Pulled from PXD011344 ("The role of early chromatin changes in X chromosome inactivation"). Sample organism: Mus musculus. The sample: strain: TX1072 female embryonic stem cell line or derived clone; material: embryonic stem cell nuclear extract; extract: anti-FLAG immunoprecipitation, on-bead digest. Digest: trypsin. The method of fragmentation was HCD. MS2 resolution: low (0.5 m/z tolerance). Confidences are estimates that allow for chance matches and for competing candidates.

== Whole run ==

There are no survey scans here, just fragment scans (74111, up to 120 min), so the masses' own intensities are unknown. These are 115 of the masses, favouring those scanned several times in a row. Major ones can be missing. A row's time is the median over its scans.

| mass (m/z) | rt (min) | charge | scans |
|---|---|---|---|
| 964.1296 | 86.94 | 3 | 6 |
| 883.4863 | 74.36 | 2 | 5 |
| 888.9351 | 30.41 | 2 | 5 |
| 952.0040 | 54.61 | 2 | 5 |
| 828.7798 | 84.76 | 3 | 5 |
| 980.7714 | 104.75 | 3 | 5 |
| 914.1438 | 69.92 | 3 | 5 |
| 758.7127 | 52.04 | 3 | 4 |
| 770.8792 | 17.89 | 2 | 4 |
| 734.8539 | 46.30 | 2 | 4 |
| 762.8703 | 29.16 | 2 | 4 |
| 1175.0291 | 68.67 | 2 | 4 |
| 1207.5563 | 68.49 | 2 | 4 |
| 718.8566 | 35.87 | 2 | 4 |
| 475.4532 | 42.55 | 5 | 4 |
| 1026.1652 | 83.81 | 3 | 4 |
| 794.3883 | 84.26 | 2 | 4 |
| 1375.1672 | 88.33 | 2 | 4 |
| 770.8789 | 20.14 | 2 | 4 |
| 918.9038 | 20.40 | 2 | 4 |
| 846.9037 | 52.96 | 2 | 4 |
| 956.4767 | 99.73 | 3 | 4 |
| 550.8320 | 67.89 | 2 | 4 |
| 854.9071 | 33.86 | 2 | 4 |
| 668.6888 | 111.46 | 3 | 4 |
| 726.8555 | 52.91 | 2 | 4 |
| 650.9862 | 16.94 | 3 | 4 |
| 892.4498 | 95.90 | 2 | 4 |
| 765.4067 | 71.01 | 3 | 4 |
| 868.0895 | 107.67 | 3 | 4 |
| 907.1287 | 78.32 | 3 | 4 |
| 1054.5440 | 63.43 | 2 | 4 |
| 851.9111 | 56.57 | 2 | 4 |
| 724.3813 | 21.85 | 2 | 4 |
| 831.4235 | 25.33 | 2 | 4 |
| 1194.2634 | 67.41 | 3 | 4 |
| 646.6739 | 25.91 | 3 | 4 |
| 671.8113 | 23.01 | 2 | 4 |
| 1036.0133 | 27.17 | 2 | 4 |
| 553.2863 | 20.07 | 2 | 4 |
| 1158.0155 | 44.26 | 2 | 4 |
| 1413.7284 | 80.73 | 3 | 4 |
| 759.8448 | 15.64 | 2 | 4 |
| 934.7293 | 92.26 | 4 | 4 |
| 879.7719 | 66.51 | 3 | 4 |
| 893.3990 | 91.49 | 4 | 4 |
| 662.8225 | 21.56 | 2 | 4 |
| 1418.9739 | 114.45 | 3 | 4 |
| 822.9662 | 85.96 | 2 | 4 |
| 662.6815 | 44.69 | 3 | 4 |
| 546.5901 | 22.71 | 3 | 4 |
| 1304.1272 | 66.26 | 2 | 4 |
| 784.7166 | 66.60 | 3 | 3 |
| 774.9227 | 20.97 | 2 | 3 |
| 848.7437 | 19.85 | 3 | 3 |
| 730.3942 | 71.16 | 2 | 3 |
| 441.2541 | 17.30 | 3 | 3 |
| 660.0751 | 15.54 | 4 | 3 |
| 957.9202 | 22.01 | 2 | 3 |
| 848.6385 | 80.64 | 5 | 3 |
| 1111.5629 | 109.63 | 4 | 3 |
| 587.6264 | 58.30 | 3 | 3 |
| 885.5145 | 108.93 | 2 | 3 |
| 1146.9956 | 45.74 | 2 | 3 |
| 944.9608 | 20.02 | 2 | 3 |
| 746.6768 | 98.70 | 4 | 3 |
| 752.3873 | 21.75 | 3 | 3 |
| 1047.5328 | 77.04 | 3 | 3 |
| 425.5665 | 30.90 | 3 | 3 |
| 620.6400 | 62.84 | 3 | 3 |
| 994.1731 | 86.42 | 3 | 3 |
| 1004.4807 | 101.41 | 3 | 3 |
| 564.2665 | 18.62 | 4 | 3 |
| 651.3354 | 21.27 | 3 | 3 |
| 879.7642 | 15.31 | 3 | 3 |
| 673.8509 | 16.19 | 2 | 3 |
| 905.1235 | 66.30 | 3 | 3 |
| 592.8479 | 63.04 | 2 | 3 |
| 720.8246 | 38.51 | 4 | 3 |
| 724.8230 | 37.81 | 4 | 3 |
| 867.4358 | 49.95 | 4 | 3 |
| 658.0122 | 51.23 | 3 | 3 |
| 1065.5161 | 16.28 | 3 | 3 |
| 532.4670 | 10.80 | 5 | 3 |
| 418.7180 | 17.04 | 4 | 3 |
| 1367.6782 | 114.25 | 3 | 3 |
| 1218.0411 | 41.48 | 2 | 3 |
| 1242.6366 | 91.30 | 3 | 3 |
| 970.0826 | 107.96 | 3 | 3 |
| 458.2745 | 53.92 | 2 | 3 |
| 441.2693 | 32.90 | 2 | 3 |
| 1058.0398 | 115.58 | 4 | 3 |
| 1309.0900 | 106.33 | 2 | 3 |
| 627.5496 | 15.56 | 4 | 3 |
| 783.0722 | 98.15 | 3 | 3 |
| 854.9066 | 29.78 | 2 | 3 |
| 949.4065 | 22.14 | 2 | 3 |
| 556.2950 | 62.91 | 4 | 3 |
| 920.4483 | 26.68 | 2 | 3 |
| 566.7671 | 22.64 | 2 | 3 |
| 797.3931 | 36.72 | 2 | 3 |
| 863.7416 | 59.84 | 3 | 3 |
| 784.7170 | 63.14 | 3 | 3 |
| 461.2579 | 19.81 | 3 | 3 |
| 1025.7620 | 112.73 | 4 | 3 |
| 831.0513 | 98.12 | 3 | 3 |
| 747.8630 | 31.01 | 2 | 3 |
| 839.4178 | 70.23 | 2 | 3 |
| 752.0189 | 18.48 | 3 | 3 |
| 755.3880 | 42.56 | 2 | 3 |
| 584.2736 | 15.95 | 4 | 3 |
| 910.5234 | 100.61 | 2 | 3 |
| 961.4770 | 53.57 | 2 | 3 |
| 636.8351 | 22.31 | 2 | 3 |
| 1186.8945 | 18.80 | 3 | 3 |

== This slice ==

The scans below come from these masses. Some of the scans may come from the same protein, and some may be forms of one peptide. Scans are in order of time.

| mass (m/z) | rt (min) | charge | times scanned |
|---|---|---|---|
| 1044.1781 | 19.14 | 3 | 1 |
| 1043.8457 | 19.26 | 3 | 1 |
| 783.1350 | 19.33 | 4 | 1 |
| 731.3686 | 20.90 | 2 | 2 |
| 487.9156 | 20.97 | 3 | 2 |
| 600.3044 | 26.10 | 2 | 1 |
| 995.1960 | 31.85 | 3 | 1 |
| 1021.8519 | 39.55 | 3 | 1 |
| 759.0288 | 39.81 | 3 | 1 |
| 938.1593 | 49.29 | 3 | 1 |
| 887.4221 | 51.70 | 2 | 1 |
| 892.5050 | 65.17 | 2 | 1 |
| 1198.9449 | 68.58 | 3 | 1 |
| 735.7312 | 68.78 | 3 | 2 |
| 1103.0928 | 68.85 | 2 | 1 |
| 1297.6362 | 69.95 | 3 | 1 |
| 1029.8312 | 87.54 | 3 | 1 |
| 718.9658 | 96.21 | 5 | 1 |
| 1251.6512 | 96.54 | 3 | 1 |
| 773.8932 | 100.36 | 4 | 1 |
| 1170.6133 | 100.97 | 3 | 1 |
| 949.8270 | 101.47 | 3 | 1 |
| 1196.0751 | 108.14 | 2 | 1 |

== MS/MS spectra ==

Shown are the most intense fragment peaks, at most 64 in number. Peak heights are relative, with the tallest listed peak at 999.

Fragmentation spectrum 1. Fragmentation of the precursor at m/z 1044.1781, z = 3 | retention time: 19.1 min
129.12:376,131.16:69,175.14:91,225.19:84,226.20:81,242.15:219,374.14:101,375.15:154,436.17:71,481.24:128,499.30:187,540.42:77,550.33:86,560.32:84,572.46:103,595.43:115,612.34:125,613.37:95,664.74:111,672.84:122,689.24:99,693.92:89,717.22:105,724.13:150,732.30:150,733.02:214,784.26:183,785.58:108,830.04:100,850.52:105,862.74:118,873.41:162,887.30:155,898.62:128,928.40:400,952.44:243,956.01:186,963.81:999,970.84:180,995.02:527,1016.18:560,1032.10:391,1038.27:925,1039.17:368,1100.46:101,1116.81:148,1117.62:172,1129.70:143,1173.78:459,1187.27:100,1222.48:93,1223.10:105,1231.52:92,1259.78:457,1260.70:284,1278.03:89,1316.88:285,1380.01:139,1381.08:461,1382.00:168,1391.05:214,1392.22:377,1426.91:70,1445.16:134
Annotated peaks: y1 175.14, b2-NH3 225.19, b2 242.15, y4 374.14, b4-H2O 481.24, b4 499.30, y11 2+ 550.33, y6 560.32, b5-NH3 595.43, b5 612.34, y7 689.24, b13 2+ 732.30, b7 784.26, y9 873.41, b16 2+ 887.30, b17 2+ 952.44, y18 2+ 956.01, y27 3+ 963.81, p-H2O 3+ 1038.27, y21 2+ 1117.62, b20 2+ 1129.70, y22 2+ 1173.78, y23 2+ 1231.52, y24 2+ 1259.78, y25 2+ 1316.88, y26 2+ 1381.08, y27 2+ 1445.16
Putative IDs:
1. LQKELGDIQ(deam)GHSRPVNEEPEPSEADAAGR: 0.60
2. LQKELGDIQGHSRPVN(deam)EEPEPSEADAAGR: 0.15
3. LQKELGDIQGHSRPVNEEPEPSEADAAGR as its M+1 isotope: 0.10

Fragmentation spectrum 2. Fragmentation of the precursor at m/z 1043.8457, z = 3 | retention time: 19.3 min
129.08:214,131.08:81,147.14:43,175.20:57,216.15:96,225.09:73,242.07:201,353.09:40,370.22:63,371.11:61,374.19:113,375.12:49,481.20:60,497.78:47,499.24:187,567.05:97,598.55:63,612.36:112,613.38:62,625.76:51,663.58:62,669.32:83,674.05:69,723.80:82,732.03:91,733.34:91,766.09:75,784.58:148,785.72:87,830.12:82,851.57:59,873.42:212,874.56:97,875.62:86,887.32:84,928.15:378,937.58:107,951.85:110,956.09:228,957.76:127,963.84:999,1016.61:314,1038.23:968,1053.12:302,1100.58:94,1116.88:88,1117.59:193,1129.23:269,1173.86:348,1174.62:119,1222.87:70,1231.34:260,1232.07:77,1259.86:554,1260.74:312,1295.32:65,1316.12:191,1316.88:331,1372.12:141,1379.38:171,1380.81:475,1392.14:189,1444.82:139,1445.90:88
Annotated peaks: y1 175.20, b2-NH3 225.09, b2 242.07, b3-NH3 353.09, b3 370.22, y4 374.19, b4-H2O 481.20, b4 499.24, b5 612.36, b6 669.32, b13 2+ 732.03, b7 784.58, b7 isotope 785.72, b15 2+ 830.12, y9 873.42, y9 isotope 874.56, b16 2+ 887.32, b17 2+ 951.85, y18 2+ 956.09, y27 3+ 963.84, p-H2O 3+ 1038.23, y20 2+ 1053.12, y21 2+ 1116.88, b20 2+ 1129.23, y22 2+ 1173.86, y23 2+ 1231.34, y24 2+ 1259.86, y25 2+ 1316.12, y26 2+ 1380.81, y27 2+ or b13-H2O 1444.82
Putative IDs:
1. LQKELGDIQGHSRPVNEEPEPSEADAAGR: 0.99

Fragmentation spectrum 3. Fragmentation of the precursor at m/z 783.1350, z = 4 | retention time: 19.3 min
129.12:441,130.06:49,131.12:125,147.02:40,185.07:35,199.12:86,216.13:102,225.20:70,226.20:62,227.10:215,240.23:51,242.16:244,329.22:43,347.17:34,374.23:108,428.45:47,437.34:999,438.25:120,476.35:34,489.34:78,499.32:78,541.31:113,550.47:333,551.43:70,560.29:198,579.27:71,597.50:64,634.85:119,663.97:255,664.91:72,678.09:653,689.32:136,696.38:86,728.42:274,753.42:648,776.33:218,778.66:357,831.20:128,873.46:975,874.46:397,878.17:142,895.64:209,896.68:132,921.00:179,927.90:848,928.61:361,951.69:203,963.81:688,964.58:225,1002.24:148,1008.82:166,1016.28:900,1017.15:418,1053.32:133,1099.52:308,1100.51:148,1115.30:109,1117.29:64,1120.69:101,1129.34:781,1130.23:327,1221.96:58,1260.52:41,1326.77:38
The same neutral mass as scan 2, at another charge and at about the same time. The peaks in common include scan 2's b4, b17 2+, b20 2+, y4, y9, y20 2+, y21 2+ and y27 3+.
Annotated peaks: b2-NH3 225.20, b2 242.16, y4 374.23, y9 2+ 437.34, y5 489.34, b4 499.32, y11 2+ 550.47, y6 560.29, b17 3+ 634.85, b18 3+ 678.09, y7 689.32, b20 3+ 753.42, y8 776.33, p-H2O 4+ 778.66, y9 873.46, y9 isotope 874.46, b16-H2O 2+ or y25 3+ 878.17, y26 3+ 921.00, b17 2+ 951.69, y27 3+ 963.81, b18 2+ 1016.28, y20 2+ 1053.32, y11 1099.52, y11 isotope 1100.51, y21 2+ 1117.29, b20 2+ 1129.34
Putative IDs:
1. LQKELGDIQGHSRPVNEEPEPSEADAAGR: 0.99

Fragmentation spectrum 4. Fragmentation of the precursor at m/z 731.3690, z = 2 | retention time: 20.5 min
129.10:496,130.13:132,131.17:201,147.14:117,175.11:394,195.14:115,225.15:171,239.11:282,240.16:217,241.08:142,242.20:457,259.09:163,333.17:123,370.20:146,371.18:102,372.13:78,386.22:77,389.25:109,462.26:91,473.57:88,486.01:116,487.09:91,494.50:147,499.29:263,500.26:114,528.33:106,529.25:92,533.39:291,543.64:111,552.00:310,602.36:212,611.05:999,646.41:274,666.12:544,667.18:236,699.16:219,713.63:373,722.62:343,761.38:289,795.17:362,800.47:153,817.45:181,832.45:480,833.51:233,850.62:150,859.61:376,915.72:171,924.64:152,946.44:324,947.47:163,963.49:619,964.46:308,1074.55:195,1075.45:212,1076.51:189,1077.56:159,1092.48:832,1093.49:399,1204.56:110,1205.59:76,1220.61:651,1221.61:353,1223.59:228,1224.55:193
Annotated peaks: y1 175.11, b2-NH3 225.15, b2 242.20, y3 333.17, b3 370.20, y4 462.26, b4 499.29, b4 isotope 500.26, y5 533.39, a5 602.36, y11 2+ 611.05, y6 646.41, p-H2O 2+ 722.62, y7 761.38, y8 832.45, y8 isotope 833.51, y9-NH3 946.44, y9-NH3 isotope 947.47, y9 963.49, y9 isotope 964.46, y10-H2O 1074.55, y10-NH3 1075.45, y10 1092.48, y10 isotope 1093.49, y11 1220.61, y11 isotope 1221.61
Putative IDs:
1. LQKEMADIAEASR: 0.99

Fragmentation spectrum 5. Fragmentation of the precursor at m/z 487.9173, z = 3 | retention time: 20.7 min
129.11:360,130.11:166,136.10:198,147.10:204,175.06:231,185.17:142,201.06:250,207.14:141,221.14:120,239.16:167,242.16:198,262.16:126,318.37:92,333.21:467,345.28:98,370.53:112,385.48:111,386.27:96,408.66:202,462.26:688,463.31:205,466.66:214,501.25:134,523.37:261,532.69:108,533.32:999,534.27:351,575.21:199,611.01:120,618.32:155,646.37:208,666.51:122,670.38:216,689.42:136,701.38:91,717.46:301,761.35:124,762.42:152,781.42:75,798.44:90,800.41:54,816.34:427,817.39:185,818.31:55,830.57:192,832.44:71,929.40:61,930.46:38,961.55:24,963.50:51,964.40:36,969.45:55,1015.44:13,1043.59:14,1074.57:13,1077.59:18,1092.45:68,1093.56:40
Same neutral mass as scan 4, at another charge and at about the same time. The peaks in common include that scan's y4, y5, y6, y7, y8, y9, y10 and y11 2+.
Annotated peaks: y1 175.06, b2 242.16, y2 262.16, y3 333.21, b7 2+ 408.66, y4 462.26, y4 isotope 463.31, b9 2+ 501.25, y5 533.32, y5 isotope 534.27, y11 2+ 611.01, y6 646.37, b6 701.38, y7 761.35, b7-H2O 798.44, b7 816.34, b7 isotope 817.39, y8 832.44, b8 929.40, b8 isotope 930.46, y9 963.50, y9 isotope 964.40, y10 1092.45, y10 isotope 1093.56
Putative IDs:
1. LQKEMADIAEASR: 0.99

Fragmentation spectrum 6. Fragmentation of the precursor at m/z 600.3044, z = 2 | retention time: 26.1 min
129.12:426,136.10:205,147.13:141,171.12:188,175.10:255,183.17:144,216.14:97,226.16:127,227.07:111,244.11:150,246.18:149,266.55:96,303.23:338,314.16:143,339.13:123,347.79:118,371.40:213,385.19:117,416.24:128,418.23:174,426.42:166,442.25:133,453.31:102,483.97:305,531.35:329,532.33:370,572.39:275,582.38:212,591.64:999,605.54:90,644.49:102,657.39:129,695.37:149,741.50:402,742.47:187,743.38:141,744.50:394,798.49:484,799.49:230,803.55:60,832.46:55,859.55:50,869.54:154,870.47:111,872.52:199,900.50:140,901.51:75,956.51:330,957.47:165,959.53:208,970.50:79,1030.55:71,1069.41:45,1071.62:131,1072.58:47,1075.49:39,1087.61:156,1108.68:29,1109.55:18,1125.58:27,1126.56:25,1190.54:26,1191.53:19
Annotated peaks: y1 175.10, a2 216.14, b2-H2O 226.16, b2 244.11, y2 246.18, y3 303.23, b3-NH3 314.16, y7 2+ 371.40, b4-NH3 385.19, y4 418.23, y9-H2O 2+ 426.42, b5-NH3 442.25, y5 531.35, p-H2O 2+ 591.64, y6 644.49, y7 741.50, y7 isotope 742.47, y8 798.49, y8 isotope 799.49, y9 869.54, y10 956.51, y10 isotope 957.47, y11 1071.62, y11 isotope 1072.58
Putative IDs:
1. QDSAGPILDGAR: 0.99

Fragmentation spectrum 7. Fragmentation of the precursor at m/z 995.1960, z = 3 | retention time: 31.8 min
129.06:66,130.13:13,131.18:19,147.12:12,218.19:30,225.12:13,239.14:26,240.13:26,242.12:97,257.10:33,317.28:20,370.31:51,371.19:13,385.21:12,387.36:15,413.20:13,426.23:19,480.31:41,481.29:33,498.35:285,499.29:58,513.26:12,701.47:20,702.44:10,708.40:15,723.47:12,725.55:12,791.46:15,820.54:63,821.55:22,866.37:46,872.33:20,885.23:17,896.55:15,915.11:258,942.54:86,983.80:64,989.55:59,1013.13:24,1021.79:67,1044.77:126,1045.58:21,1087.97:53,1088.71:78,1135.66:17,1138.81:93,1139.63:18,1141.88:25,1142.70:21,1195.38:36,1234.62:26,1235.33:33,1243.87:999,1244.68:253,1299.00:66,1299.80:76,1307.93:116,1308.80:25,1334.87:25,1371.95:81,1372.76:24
Annotated peaks: y1-H2O 129.06, y2 218.19, b2 242.12, y3 317.28, b3 370.31, b3 isotope 371.19, b4-H2O 480.31, b4 498.35, y27 3+ 872.33, b8 896.55, y28 3+ or y19-H2O 2+ 915.11, y10 942.54, p-H2O 3+ 989.55, b20 2+ 1021.79, y22 2+ 1044.77, y23 2+ 1087.97, y24 2+ 1138.81, y25 2+ 1195.38, y26 2+ 1243.87, y27 2+ 1307.93, y28 2+ 1371.95
Putative IDs:
1. LQKQPLTSPGSVSSSRDSSVPGSPSSIVAK: 0.90

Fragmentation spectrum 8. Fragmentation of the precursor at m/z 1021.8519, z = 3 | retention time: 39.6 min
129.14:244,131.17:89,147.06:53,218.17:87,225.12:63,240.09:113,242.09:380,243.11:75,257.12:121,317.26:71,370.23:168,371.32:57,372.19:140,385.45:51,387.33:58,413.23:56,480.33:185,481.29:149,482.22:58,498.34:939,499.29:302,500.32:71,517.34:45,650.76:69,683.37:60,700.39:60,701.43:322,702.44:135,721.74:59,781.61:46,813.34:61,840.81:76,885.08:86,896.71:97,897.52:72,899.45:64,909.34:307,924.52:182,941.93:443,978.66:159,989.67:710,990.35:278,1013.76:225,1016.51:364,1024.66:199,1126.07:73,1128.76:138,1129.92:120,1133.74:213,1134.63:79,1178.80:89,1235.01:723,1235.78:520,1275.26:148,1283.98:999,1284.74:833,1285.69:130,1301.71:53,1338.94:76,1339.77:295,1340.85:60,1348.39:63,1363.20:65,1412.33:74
Compared with scan 7, the neutral mass is about 79.97 Da heavier. Shared peaks include scan 7's b2, b3, b4, b8, y2 and y3. Shifted by that mass, divided by the ion's charge: scan 7's y24 2+ to 1178.80, y25 2+ to 1235.01, y26 2+ to 1283.98.
Annotated peaks: y1-H2O 129.14, y1 147.06, y2 218.17, b2-NH3 225.12, b2 242.09, y3 317.26, b3 370.23, b3 isotope 371.32, y4-NH3 413.23, b4-H2O 480.33, b4 498.34, b4 isotope 499.29, y5 517.34, y7-H2O 683.37, y7 701.43, y7 isotope 702.44, b17 2+ 885.08, b8 896.71, y10-H3PO4 924.52, y28 3+ 941.93, p-H3PO4 3+ 989.67, y24 2+ 1178.80, y25 2+ 1235.01, y26 2+ 1283.98
Putative IDs:
1. LQKQPLTSPGSVSSSRDSSVPGS(ph)PSSIVAK: 0.65
2. LQKQPLTSPGSVSSSRDS(ph)SVPGSPSSIVAK: 0.05
3. another sequence or form: 0.30

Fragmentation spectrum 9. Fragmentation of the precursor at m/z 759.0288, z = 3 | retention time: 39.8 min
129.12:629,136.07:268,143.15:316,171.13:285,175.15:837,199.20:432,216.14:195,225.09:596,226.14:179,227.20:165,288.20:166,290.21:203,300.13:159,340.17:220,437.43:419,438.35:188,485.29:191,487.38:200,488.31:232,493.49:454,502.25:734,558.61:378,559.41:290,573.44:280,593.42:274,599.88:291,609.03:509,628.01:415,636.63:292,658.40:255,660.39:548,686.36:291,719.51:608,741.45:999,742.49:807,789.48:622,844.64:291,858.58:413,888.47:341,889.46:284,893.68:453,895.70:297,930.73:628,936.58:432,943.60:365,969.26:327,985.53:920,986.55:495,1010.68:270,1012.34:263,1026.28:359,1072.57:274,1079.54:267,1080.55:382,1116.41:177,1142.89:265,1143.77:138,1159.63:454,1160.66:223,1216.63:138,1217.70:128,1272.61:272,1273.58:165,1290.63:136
Annotated peaks: imm. Y 136.07, y1 175.15, b2 225.09, y2 288.20, b3 340.17, y9 2+ 493.49, b8 2+ 502.25, y5 573.44, b10-H2O 2+ 593.42, y6 660.39, y7 789.48, y8 888.47, y9 985.53, y9 isotope 986.55, y18 2+ 1026.28, y10 1072.57, b9 1116.41, y11 1159.63, y11 isotope 1160.66, y12 1272.61, y12 isotope 1273.58, b11 1290.63
Putative IDs:
1. SHDFYSHELSSPVESPTSLR: 0.99

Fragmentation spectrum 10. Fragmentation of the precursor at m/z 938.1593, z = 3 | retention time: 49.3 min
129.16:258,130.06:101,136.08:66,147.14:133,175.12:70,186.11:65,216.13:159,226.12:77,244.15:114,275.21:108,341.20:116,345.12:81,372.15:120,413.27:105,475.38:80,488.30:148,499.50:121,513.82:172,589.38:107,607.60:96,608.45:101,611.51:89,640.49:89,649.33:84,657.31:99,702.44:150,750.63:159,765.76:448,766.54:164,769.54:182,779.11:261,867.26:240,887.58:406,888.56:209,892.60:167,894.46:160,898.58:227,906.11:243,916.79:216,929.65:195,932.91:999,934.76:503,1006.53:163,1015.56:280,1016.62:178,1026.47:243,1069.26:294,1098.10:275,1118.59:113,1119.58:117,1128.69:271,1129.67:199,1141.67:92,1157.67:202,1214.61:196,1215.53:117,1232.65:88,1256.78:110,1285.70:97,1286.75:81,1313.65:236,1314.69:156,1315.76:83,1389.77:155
Annotated peaks: y1-H2O 129.16, y1 147.14, y2 275.21, y4 475.38, b8 2+ 513.82, y5 589.38, b5 640.49, b11 2+ 657.31, y6 702.44, y13 2+ 750.63, b6 769.54, b13 2+ 779.11, y8 887.58, y8 isotope 888.56, b7 898.58, y9 1015.56, y9 isotope 1016.62, b8 1026.47, y10 1128.69, y10 isotope 1129.67, b9 1157.67, b10 1214.61, b10 isotope 1215.53, y11 1256.78, b11 1313.65, b11 isotope 1314.69
Putative IDs:
1. LQRELEEQMGVNEQLQGQLNSLKK: 0.99

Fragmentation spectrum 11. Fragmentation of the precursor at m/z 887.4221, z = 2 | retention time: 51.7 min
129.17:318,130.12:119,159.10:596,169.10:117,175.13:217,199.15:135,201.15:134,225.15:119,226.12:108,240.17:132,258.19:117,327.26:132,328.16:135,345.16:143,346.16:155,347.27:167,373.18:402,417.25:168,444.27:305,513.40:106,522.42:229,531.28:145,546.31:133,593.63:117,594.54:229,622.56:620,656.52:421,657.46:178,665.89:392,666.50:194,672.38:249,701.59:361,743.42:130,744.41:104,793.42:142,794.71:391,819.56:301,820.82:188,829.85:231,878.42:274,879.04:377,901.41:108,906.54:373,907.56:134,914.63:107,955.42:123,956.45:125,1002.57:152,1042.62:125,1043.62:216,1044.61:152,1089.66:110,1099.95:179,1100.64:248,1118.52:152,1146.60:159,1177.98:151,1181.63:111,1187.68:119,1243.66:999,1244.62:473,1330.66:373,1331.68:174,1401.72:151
Annotated peaks: b2-H2O 169.10, y1 175.13, y2-H2O 258.19, a3 345.16, y3 347.27, b3 373.18, b4 444.27, y9 2+ 522.42, b5 531.28, y11 2+ 622.56, y6 656.52, y6 isotope 657.46, y12 2+ 665.89, y13 2+ 701.59, y14 2+ 794.71, y7 819.56, y15 2+ 829.85, p-H2O 2+ 878.42, y8 906.54, y8 isotope 907.56, b9 955.42, y9 1043.62, y9 isotope 1044.61, b10 1118.52, y10 1146.60, y11 1243.66, y11 isotope 1244.62, y12 1330.66, y12 isotope 1331.68, y13 1401.72
Putative IDs:
1. DAWASPCHSYPLVATR: 0.99

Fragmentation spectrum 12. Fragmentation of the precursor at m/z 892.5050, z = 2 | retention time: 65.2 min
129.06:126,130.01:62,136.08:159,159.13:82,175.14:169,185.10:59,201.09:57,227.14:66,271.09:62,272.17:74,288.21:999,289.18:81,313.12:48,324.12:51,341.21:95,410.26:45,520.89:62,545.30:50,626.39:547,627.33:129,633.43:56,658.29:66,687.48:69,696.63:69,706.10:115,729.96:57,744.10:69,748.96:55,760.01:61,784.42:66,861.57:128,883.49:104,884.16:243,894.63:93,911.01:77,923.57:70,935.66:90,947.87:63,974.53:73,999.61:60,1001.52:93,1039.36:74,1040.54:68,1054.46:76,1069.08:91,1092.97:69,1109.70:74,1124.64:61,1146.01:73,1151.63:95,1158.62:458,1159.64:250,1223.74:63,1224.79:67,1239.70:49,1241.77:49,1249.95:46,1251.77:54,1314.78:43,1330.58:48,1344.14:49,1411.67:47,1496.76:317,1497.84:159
Annotated peaks: y1 175.14, b2 185.10, y2-NH3 271.09, y2 288.21, b3-NH3 324.12, b3 341.21, b6 626.39, b6 isotope 627.33, y6-NH3 658.29, y8 861.57, p-H2O 2+ 883.49, b9 923.57, y9 974.53, b11 1109.70, y11 1158.62, y11 isotope 1159.64, b12 1223.74, y13 1330.58, b15 1496.76, b15 isotope 1497.84
Putative IDs:
1. ALRLGDAILSVNGTDLR: 0.99

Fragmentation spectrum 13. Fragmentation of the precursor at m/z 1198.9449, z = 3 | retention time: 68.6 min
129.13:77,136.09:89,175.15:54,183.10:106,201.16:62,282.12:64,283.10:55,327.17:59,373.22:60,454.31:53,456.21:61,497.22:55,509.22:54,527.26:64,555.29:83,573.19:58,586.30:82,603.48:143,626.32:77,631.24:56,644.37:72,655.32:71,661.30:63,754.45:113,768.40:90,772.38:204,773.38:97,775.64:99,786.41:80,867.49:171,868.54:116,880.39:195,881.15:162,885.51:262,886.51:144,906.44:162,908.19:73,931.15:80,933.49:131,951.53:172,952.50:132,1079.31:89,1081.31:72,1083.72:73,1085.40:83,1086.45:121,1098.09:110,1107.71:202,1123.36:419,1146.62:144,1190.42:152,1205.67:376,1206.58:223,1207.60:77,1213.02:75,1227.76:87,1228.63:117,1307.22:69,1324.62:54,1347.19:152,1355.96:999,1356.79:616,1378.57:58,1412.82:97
Annotated peaks: y1-H2O 129.13, y2-NH3 201.16, b3-H2O 282.12, b6 573.19, y12 2+ 603.48, b7-H2O 626.32, b7 644.37, b8-H2O 754.45, b16 2+ 768.40, b8 772.38, b8 isotope 773.38, y16 2+ or y24-H2O 3+ 775.64, b9-H2O 867.49, b9-H2O isotope 868.54, y18 2+ 880.39, b9 885.51, b9 isotope 886.51, y9 906.44, y19 2+ 931.15, y22 2+ 1079.31, y23 2+ 1107.71, y12 1205.67, y12 isotope 1206.58, y27 2+ 1307.22, y28 2+ 1355.96
Putative IDs:
1. VSLGDTAQIPSALQGPQATPLAASDPSDSAATTEKAK: 0.90

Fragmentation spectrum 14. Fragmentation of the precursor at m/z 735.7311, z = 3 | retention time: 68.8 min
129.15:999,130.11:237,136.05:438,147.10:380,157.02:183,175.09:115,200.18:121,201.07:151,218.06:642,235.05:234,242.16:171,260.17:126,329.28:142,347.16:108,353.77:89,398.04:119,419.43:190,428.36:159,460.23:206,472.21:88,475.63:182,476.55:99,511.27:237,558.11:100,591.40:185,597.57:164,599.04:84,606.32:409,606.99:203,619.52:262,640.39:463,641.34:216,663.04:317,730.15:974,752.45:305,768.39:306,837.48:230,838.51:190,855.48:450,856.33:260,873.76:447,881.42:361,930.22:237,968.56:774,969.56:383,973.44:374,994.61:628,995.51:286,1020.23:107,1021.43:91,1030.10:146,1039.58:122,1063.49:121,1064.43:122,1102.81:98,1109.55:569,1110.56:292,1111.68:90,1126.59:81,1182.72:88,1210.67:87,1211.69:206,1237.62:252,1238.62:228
Annotated peaks: a1 or y1-H2O 129.15, imm. Y 136.05, y1 147.10, y2 218.06, y3-H2O 329.28, y3 347.16, b7 2+ 428.36, y4 460.23, b4 511.27, b10 2+ 606.32, y10 2+ 619.52, b5 640.39, b5 isotope 641.34, b11 2+ 663.04, y6 752.45, b6 768.39, b7-H2O 837.48, b7 855.48, b7 isotope 856.33, b14 2+ 873.76, y7 881.42, b15 2+ 930.22, b8 968.56, b8 isotope 969.56, y8 or b16 2+ 994.61, b17 2+ 1030.10, y9 1109.55, y9 isotope 1110.56, b10 1211.69, y10 1237.62, y10 isotope 1238.62
Putative IDs:
1. RQLLEQSLKDLEYELEAK: 0.99

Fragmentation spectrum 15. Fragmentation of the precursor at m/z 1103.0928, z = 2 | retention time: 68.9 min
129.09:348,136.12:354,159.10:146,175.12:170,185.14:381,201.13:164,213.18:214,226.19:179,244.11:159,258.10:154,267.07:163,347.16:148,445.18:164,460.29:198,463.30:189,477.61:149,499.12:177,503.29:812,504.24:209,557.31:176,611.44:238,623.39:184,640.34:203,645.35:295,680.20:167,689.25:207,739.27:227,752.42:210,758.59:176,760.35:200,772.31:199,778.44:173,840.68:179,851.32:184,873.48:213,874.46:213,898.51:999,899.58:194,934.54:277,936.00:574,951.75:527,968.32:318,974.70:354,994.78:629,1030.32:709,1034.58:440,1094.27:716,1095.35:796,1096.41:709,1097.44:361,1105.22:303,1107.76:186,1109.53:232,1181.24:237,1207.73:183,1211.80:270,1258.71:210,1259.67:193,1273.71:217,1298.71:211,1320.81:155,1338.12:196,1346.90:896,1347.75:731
The same neutral mass as scan 14, at another charge and at about the same time. Recurring here: that scan's b8, b10, b14 2+, b17 2+, y3, y4, y6 and y9.
Annotated peaks: a1 129.09, imm. Y 136.12, y2-NH3 201.13, b2-H2O 267.07, y3 347.16, y4 460.29, b5-NH3 623.39, b5 640.34, y6 752.42, b14 2+ 873.48, b8 968.32, b16 2+ or y8 994.78, b17 2+ 1030.32, p-H2O 2+ 1094.27, y9 1109.53, b10 1211.80
Putative IDs:
1. RQLLEQSLKDLEYELEAK: 0.90

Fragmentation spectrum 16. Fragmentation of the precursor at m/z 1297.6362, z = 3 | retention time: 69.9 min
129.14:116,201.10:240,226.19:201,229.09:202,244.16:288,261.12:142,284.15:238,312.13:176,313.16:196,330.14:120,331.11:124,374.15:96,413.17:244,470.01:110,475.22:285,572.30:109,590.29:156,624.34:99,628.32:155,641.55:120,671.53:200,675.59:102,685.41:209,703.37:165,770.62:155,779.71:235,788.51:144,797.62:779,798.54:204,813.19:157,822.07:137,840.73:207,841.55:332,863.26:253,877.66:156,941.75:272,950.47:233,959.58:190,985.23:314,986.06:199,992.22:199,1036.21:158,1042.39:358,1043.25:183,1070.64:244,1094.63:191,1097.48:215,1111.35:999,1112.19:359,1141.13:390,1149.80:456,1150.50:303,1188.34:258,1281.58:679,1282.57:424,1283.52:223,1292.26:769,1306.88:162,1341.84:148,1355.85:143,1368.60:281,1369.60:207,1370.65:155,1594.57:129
Annotated peaks: y1-H2O 129.14, a2 201.10, y2-H2O 226.19, b2 229.09, y2 244.16, b3-H2O 312.13, y3-H2O or b3-NH3 313.16, b3 330.14, y3 331.11, y5 475.22, y6 or b5 590.29, y13 2+ 641.55, b6 703.37, b14 2+ 779.71, y16 2+ 797.62, y9 863.26, y10 950.47, b8 959.58, b18 2+ 1042.39, b19 2+ 1070.64, y11 1097.48, y22 2+ 1111.35, b21 2+ 1149.80, y13 1281.58, y13 isotope 1282.57, b12 1355.85, y14 1368.60, y14 isotope 1369.60
Putative IDs:
1. EVTPYIKKPSLVSDLPWEGASPQSPSFSGSEDSGSPK: 0.99

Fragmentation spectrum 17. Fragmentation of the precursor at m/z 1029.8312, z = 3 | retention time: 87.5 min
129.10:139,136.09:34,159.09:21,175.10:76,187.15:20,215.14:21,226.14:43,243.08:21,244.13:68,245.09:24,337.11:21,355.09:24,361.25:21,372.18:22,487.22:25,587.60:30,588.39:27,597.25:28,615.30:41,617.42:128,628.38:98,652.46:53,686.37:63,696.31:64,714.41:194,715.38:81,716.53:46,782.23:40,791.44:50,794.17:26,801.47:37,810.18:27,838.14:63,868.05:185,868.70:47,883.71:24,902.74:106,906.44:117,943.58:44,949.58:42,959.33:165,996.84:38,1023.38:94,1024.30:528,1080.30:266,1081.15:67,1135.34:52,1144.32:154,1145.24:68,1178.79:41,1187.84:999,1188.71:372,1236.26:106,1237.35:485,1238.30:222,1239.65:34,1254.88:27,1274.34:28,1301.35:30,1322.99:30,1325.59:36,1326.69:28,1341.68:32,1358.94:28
Annotated peaks: y1 175.10, a2 215.14, b2-NH3 226.14, b2 243.08, b3-NH3 355.09, b3 372.18, b4 487.22, b5-H2O 597.25, b5 615.30, y5 617.42, y11 2+ 652.46, b6-H2O 696.31, b6 or y6-H2O 714.41, b7 801.47, y14 2+ 838.14, y22 3+ 868.05, y15 2+ 902.74, y23 3+ 906.44, y16 2+ 959.33, y17 2+ 1023.38, y18 2+ 1080.30, y19 2+ 1144.32, y20 2+ 1187.84, b21 2+ 1236.26, y21 2+ 1237.35, y22 2+ 1301.35, y23 2+ 1358.94
Putative IDs:
1. (pyro)-QMEDKVSQLEIELEEERTNADLLSER: 0.99

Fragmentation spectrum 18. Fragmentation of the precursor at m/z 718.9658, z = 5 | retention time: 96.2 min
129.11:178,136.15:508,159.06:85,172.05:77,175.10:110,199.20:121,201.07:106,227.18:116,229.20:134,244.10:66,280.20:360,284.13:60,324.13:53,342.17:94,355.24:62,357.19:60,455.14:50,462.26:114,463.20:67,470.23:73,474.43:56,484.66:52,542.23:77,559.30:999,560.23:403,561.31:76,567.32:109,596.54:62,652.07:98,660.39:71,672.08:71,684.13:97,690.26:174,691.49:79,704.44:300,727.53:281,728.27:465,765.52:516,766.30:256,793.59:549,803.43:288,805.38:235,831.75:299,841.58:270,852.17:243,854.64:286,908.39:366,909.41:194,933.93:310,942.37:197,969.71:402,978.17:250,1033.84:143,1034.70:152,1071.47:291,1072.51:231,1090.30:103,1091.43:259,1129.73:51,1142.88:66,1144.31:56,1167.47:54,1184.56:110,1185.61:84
Annotated peaks: imm. Y 136.15, imm. W 159.06, y1 175.10, a2 201.07, b2 229.20, y4 2+ 280.20, y3 462.26, y4-NH3 542.23, y4 559.30, y4 isotope 560.23, y5 690.26, b20 3+ 765.52, y6 793.59, b21 3+ 803.43, b14 2+ 805.38, b15 2+ 854.64, y7 908.39, y7 isotope 909.41, y15 2+ 942.37, b17 2+ 969.71, b18 2+ 1033.84, y8 1071.47, y8 isotope 1072.51, b19 2+ 1091.43, y9-NH3 1167.47, y9 1184.56, y9 isotope 1185.61
Putative IDs:
1. LDGGRQQWRPVLMAVTEKDLLLYDCMPWTR: 0.99

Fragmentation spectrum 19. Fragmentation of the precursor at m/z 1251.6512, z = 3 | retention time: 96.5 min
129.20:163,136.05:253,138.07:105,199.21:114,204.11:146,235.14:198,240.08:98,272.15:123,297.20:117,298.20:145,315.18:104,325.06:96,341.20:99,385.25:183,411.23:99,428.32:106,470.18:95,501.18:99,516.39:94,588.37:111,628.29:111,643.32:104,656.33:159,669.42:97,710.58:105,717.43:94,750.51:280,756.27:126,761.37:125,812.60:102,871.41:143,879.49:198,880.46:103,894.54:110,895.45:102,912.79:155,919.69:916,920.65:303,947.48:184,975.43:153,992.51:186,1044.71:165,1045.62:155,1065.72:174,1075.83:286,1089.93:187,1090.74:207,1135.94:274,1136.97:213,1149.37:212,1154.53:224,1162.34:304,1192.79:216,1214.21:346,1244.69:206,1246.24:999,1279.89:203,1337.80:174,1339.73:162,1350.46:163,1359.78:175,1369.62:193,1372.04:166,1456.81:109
Annotated peaks: imm. Y 136.05, y2 272.15, b3-H2O 297.20, b3-NH3 298.20, b3 315.18, y3 385.25, b4-NH3 411.23, b4 428.32, b6 656.33, y6 750.51, b13 2+ 756.27, b14 2+ 812.60, y7 879.49, y15 2+ 919.69, y8 992.51, y17 2+ 1065.72, b18 2+ 1075.83, b19 2+ 1149.37, y10 1192.79, y11-H2O 1337.80, y22 2+ 1350.46, y12 1456.81
Putative IDs:
1. DKAILDIERPDLMIYEPHFTYSLLEHVELPR: 0.99

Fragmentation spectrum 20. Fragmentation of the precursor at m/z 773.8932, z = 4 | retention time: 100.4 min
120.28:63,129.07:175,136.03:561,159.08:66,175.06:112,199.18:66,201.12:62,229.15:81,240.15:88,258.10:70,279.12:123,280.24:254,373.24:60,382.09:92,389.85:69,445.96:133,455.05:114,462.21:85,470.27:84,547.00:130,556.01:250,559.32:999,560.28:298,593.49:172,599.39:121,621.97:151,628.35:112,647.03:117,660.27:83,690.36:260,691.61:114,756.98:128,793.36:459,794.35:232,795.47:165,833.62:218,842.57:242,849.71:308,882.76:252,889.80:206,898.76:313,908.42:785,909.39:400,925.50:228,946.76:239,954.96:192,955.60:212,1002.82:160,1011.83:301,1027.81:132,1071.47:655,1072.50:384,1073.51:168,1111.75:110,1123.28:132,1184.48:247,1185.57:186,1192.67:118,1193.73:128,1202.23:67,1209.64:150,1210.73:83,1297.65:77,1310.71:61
Against scan 18, the neutral mass is about 498.25 Da lighter. Shared peaks include that scan's y3, y4, y4 2+, y5, y6, y7, y8 and y9. Moved by the same mass, divided by the ion's charge: that scan's b14 2+ to 556.01 (b9 2+ here).
Annotated peaks: imm. Y 136.03, imm. W 159.08, y1 175.06, a2 229.15, b2-NH3 240.15, y2-H2O 258.10, y4 2+ 280.24, b7 2+ or y7 2+ 455.05, y3 462.21, b9 2+ 556.01, y4 559.32, y4 isotope 560.28, b4 599.39, y5 690.36, y6 793.36, y6 isotope 794.35, b15 2+ 898.76, y7 908.42, y7 isotope 909.39, b16 2+ 954.96, b17-H2O 2+ 1002.82, b17 2+ 1011.83, y17 2+ 1027.81, y8 1071.47, y8 isotope 1072.50, y9 1184.48, y9 isotope 1185.57, b10-NH3 1192.67, b20 2+ 1202.23, b10 1209.64, b10 isotope 1210.73, y10 1297.65, b11 1310.71
Putative IDs:
1. QQWRPVLMAVTEKDLLLYDCMPWTR: 0.99

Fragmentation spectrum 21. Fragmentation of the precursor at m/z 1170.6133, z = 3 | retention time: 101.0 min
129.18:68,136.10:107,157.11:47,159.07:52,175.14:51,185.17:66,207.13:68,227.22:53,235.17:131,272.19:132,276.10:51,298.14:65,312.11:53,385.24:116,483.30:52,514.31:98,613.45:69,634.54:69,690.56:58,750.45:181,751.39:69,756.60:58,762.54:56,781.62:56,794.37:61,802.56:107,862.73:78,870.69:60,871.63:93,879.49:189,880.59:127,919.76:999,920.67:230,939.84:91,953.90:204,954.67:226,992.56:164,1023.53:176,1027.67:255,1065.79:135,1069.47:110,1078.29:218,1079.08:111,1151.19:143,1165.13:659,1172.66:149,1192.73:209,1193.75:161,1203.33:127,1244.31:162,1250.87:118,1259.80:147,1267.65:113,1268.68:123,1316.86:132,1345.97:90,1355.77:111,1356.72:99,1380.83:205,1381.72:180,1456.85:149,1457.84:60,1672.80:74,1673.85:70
Compared with scan 19, the neutral mass is about 243.11 Da lighter. The peaks in common include scan 19's y3, y6, y7, y8, y10, y12, y15 2+ and y17 2+. Shifted by that mass, divided by the ion's charge: scan 19's b4 to 185.17 (b2 here), b13 2+ to 634.54 (b11 2+ here), b18 2+ to 953.90 (b16 2+ here), b19 2+ to 1027.67 (b17 2+ here).
Annotated peaks: imm. Y 136.10, y1 175.14, b2 185.17, b4 2+ 207.13, y2 272.19, b3 298.14, y3 385.24, y4 514.31, y5 613.45, b11 2+ 634.54, y6 750.45, y6 isotope 751.39, b7-NH3 794.37, y13 2+ or b20 3+ 802.56, y7 879.49, y15 2+ 919.76, b16 2+ 953.90, y8 992.56, b9 1023.53, b17 2+ 1027.67, y17 2+ 1065.79, b18 2+ 1078.29, y10 1192.73, y10 isotope 1193.75, b20 2+ 1203.33, y20 2+ 1244.31, b21-H2O 2+ 1250.87, b21 2+ 1259.80, b11 1267.65, y11 1355.77, y11 isotope 1356.72, b12 or b23 2+ 1380.83, y12 1456.85, y12 isotope 1457.84, b14 1672.80, b14 isotope 1673.85
Putative IDs:
1. AILDIERPDLMIYEPHFTYSLLEHVELPR: 0.99

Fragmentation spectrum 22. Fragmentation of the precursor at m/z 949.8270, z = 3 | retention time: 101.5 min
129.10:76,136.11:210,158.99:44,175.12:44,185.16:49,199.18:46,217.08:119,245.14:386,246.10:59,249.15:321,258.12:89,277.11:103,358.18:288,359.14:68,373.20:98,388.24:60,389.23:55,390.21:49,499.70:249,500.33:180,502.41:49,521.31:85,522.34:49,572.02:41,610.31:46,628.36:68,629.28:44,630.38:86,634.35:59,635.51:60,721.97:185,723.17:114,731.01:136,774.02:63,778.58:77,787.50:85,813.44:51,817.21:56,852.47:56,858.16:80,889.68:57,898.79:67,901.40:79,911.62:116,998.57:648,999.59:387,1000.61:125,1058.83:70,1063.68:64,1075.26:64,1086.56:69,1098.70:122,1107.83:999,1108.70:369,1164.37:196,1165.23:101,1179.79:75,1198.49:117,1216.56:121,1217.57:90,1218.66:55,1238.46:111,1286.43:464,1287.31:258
Annotated peaks: y1-H2O 129.10, imm. Y 136.11, a2 249.15, y2-H2O 258.12, b2 277.11, y6 2+ 373.20, y9 2+ 499.70, y4 502.41, b4 521.31, y5 630.38, b5 634.35, b14 2+ 774.02, y8 901.40, y9 998.57, y9 isotope 999.59, y20 2+ 1058.83, y21-H2O 2+ 1098.70, y21 2+ 1107.83, y22 2+ or b22-H2O 2+ 1164.37, y11 1198.49, y24 2+ or b24 2+ 1286.43
Putative IDs:
1. YIPFLPGTGRDIDTCSIPGVDQLIEK: 0.99

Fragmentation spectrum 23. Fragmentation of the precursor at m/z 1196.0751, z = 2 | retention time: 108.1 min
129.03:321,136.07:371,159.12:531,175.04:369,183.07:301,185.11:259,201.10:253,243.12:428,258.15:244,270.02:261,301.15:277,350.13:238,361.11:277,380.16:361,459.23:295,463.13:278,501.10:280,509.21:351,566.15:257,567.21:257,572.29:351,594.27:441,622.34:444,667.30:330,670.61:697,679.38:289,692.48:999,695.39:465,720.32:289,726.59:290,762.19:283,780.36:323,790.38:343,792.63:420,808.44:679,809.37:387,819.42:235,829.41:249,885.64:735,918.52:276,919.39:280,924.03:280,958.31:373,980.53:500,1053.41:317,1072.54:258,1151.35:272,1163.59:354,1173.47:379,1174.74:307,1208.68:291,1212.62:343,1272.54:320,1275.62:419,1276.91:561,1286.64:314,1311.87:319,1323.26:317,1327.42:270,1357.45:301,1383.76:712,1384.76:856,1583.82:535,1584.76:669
Annotated peaks: imm. Y 136.07, imm. W 159.12, y1 175.04, b2 243.12, y2 361.11, b4 459.23, a5 594.27, b5 622.34, y12 2+ 692.48, y5 720.32, a6 780.36, b6-H2O 790.38, y14 2+ 792.63, b6 808.44, b6 isotope 809.37, y6 819.42, y15 2+ 885.64, y7 918.52, y11 1286.64, y12 1383.76, y14 1583.82
Putative IDs:
1. IETDYWPCPPSLAVVETEWR: 0.99

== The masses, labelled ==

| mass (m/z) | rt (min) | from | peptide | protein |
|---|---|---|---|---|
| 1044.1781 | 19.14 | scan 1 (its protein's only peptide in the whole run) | LQKELGDIQ(deam)GHSRPVNEEPEPSEADAAGR (modification uncertain) | Specc1 (rests on one peptide) |
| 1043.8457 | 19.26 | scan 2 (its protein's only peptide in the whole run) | LQKELGDIQGHSRPVNEEPEPSEADAAGR | Specc1 (rests on one peptide) |
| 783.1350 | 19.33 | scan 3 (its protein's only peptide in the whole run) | LQKELGDIQGHSRPVNEEPEPSEADAAGR | Specc1 (rests on one peptide) |
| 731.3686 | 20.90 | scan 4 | LQKEMADIAEASR | Cgnl1 |
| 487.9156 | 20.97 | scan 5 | LQKEMADIAEASR | Cgnl1 |
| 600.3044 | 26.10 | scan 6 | QDSAGPILDGAR | Cgnl1 |
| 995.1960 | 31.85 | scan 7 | LQKQPLTSPGSVSSSRDSSVPGSPSSIVAK | Dmtn |
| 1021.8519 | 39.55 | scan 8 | LQKQPLTSPGSVSSSRDSSVPGS(ph)PSSIVAK (uncertain) | Dmtn, if the peptide is right |
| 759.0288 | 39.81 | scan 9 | SHDFYSHELSSPVESPTSLR | a variant or close relative of Map3k1 |
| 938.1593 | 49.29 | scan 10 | LQRELEEQMGVNEQLQGQLNSLKK | Cgnl1 |
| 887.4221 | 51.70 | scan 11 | DAWASPCHSYPLVATR | Sntb2 |
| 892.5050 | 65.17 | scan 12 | ALRLGDAILSVNGTDLR | Sntb2 |
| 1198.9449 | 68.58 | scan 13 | VSLGDTAQIPSALQGPQATPLAASDPSDSAATTEKAK | Pym1 |
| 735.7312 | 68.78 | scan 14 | RQLLEQSLKDLEYELEAK | Cgnl1 |
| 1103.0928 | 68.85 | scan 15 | RQLLEQSLKDLEYELEAK | Cgnl1 |
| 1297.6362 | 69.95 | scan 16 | EVTPYIKKPSLVSDLPWEGASPQSPSFSGSEDSGSPK | Sntb2 |
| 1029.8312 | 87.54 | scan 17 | (pyro)-QMEDKVSQLEIELEEERTNADLLSER | Cgnl1 |
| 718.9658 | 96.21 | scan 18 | LDGGRQQWRPVLMAVTEKDLLLYDCMPWTR | Sntb2 |
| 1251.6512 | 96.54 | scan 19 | DKAILDIERPDLMIYEPHFTYSLLEHVELPR | Dmtn |
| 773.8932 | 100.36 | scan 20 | QQWRPVLMAVTEKDLLLYDCMPWTR | Sntb2 |
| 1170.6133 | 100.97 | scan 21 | AILDIERPDLMIYEPHFTYSLLEHVELPR | Dmtn |
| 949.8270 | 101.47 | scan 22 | YIPFLPGTGRDIDTCSIPGVDQLIEK | Cgnl1 |
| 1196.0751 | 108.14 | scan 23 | IETDYWPCPPSLAVVETEWR | Dmtn |

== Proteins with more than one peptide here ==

- Scans 4, 5, 6, 10, 14, 15, 17 and 22: 6 peptides of Cingulin-like protein 1 (Cgnl1, Q6AW69). These scans cover residues 282-293, 335-360, 949-961, 1031-1048, 1061-1086 and 1228-1251 of its 1297 residues.
- Scans 7, 19, 21 and 23: 4 peptides of Dematin (Dmtn, Q9WV69). These scans cover residues 4-33, 50-80 and 187-206 of its 405 residues. Scan 8 may belong here too.
- Scans 11, 12, 16, 18 and 20: 5 peptides of Beta-2-syntrophin (Sntb2, Q61235). These scans cover residues 136-152, 179-215 and 318-363 of its 520 residues.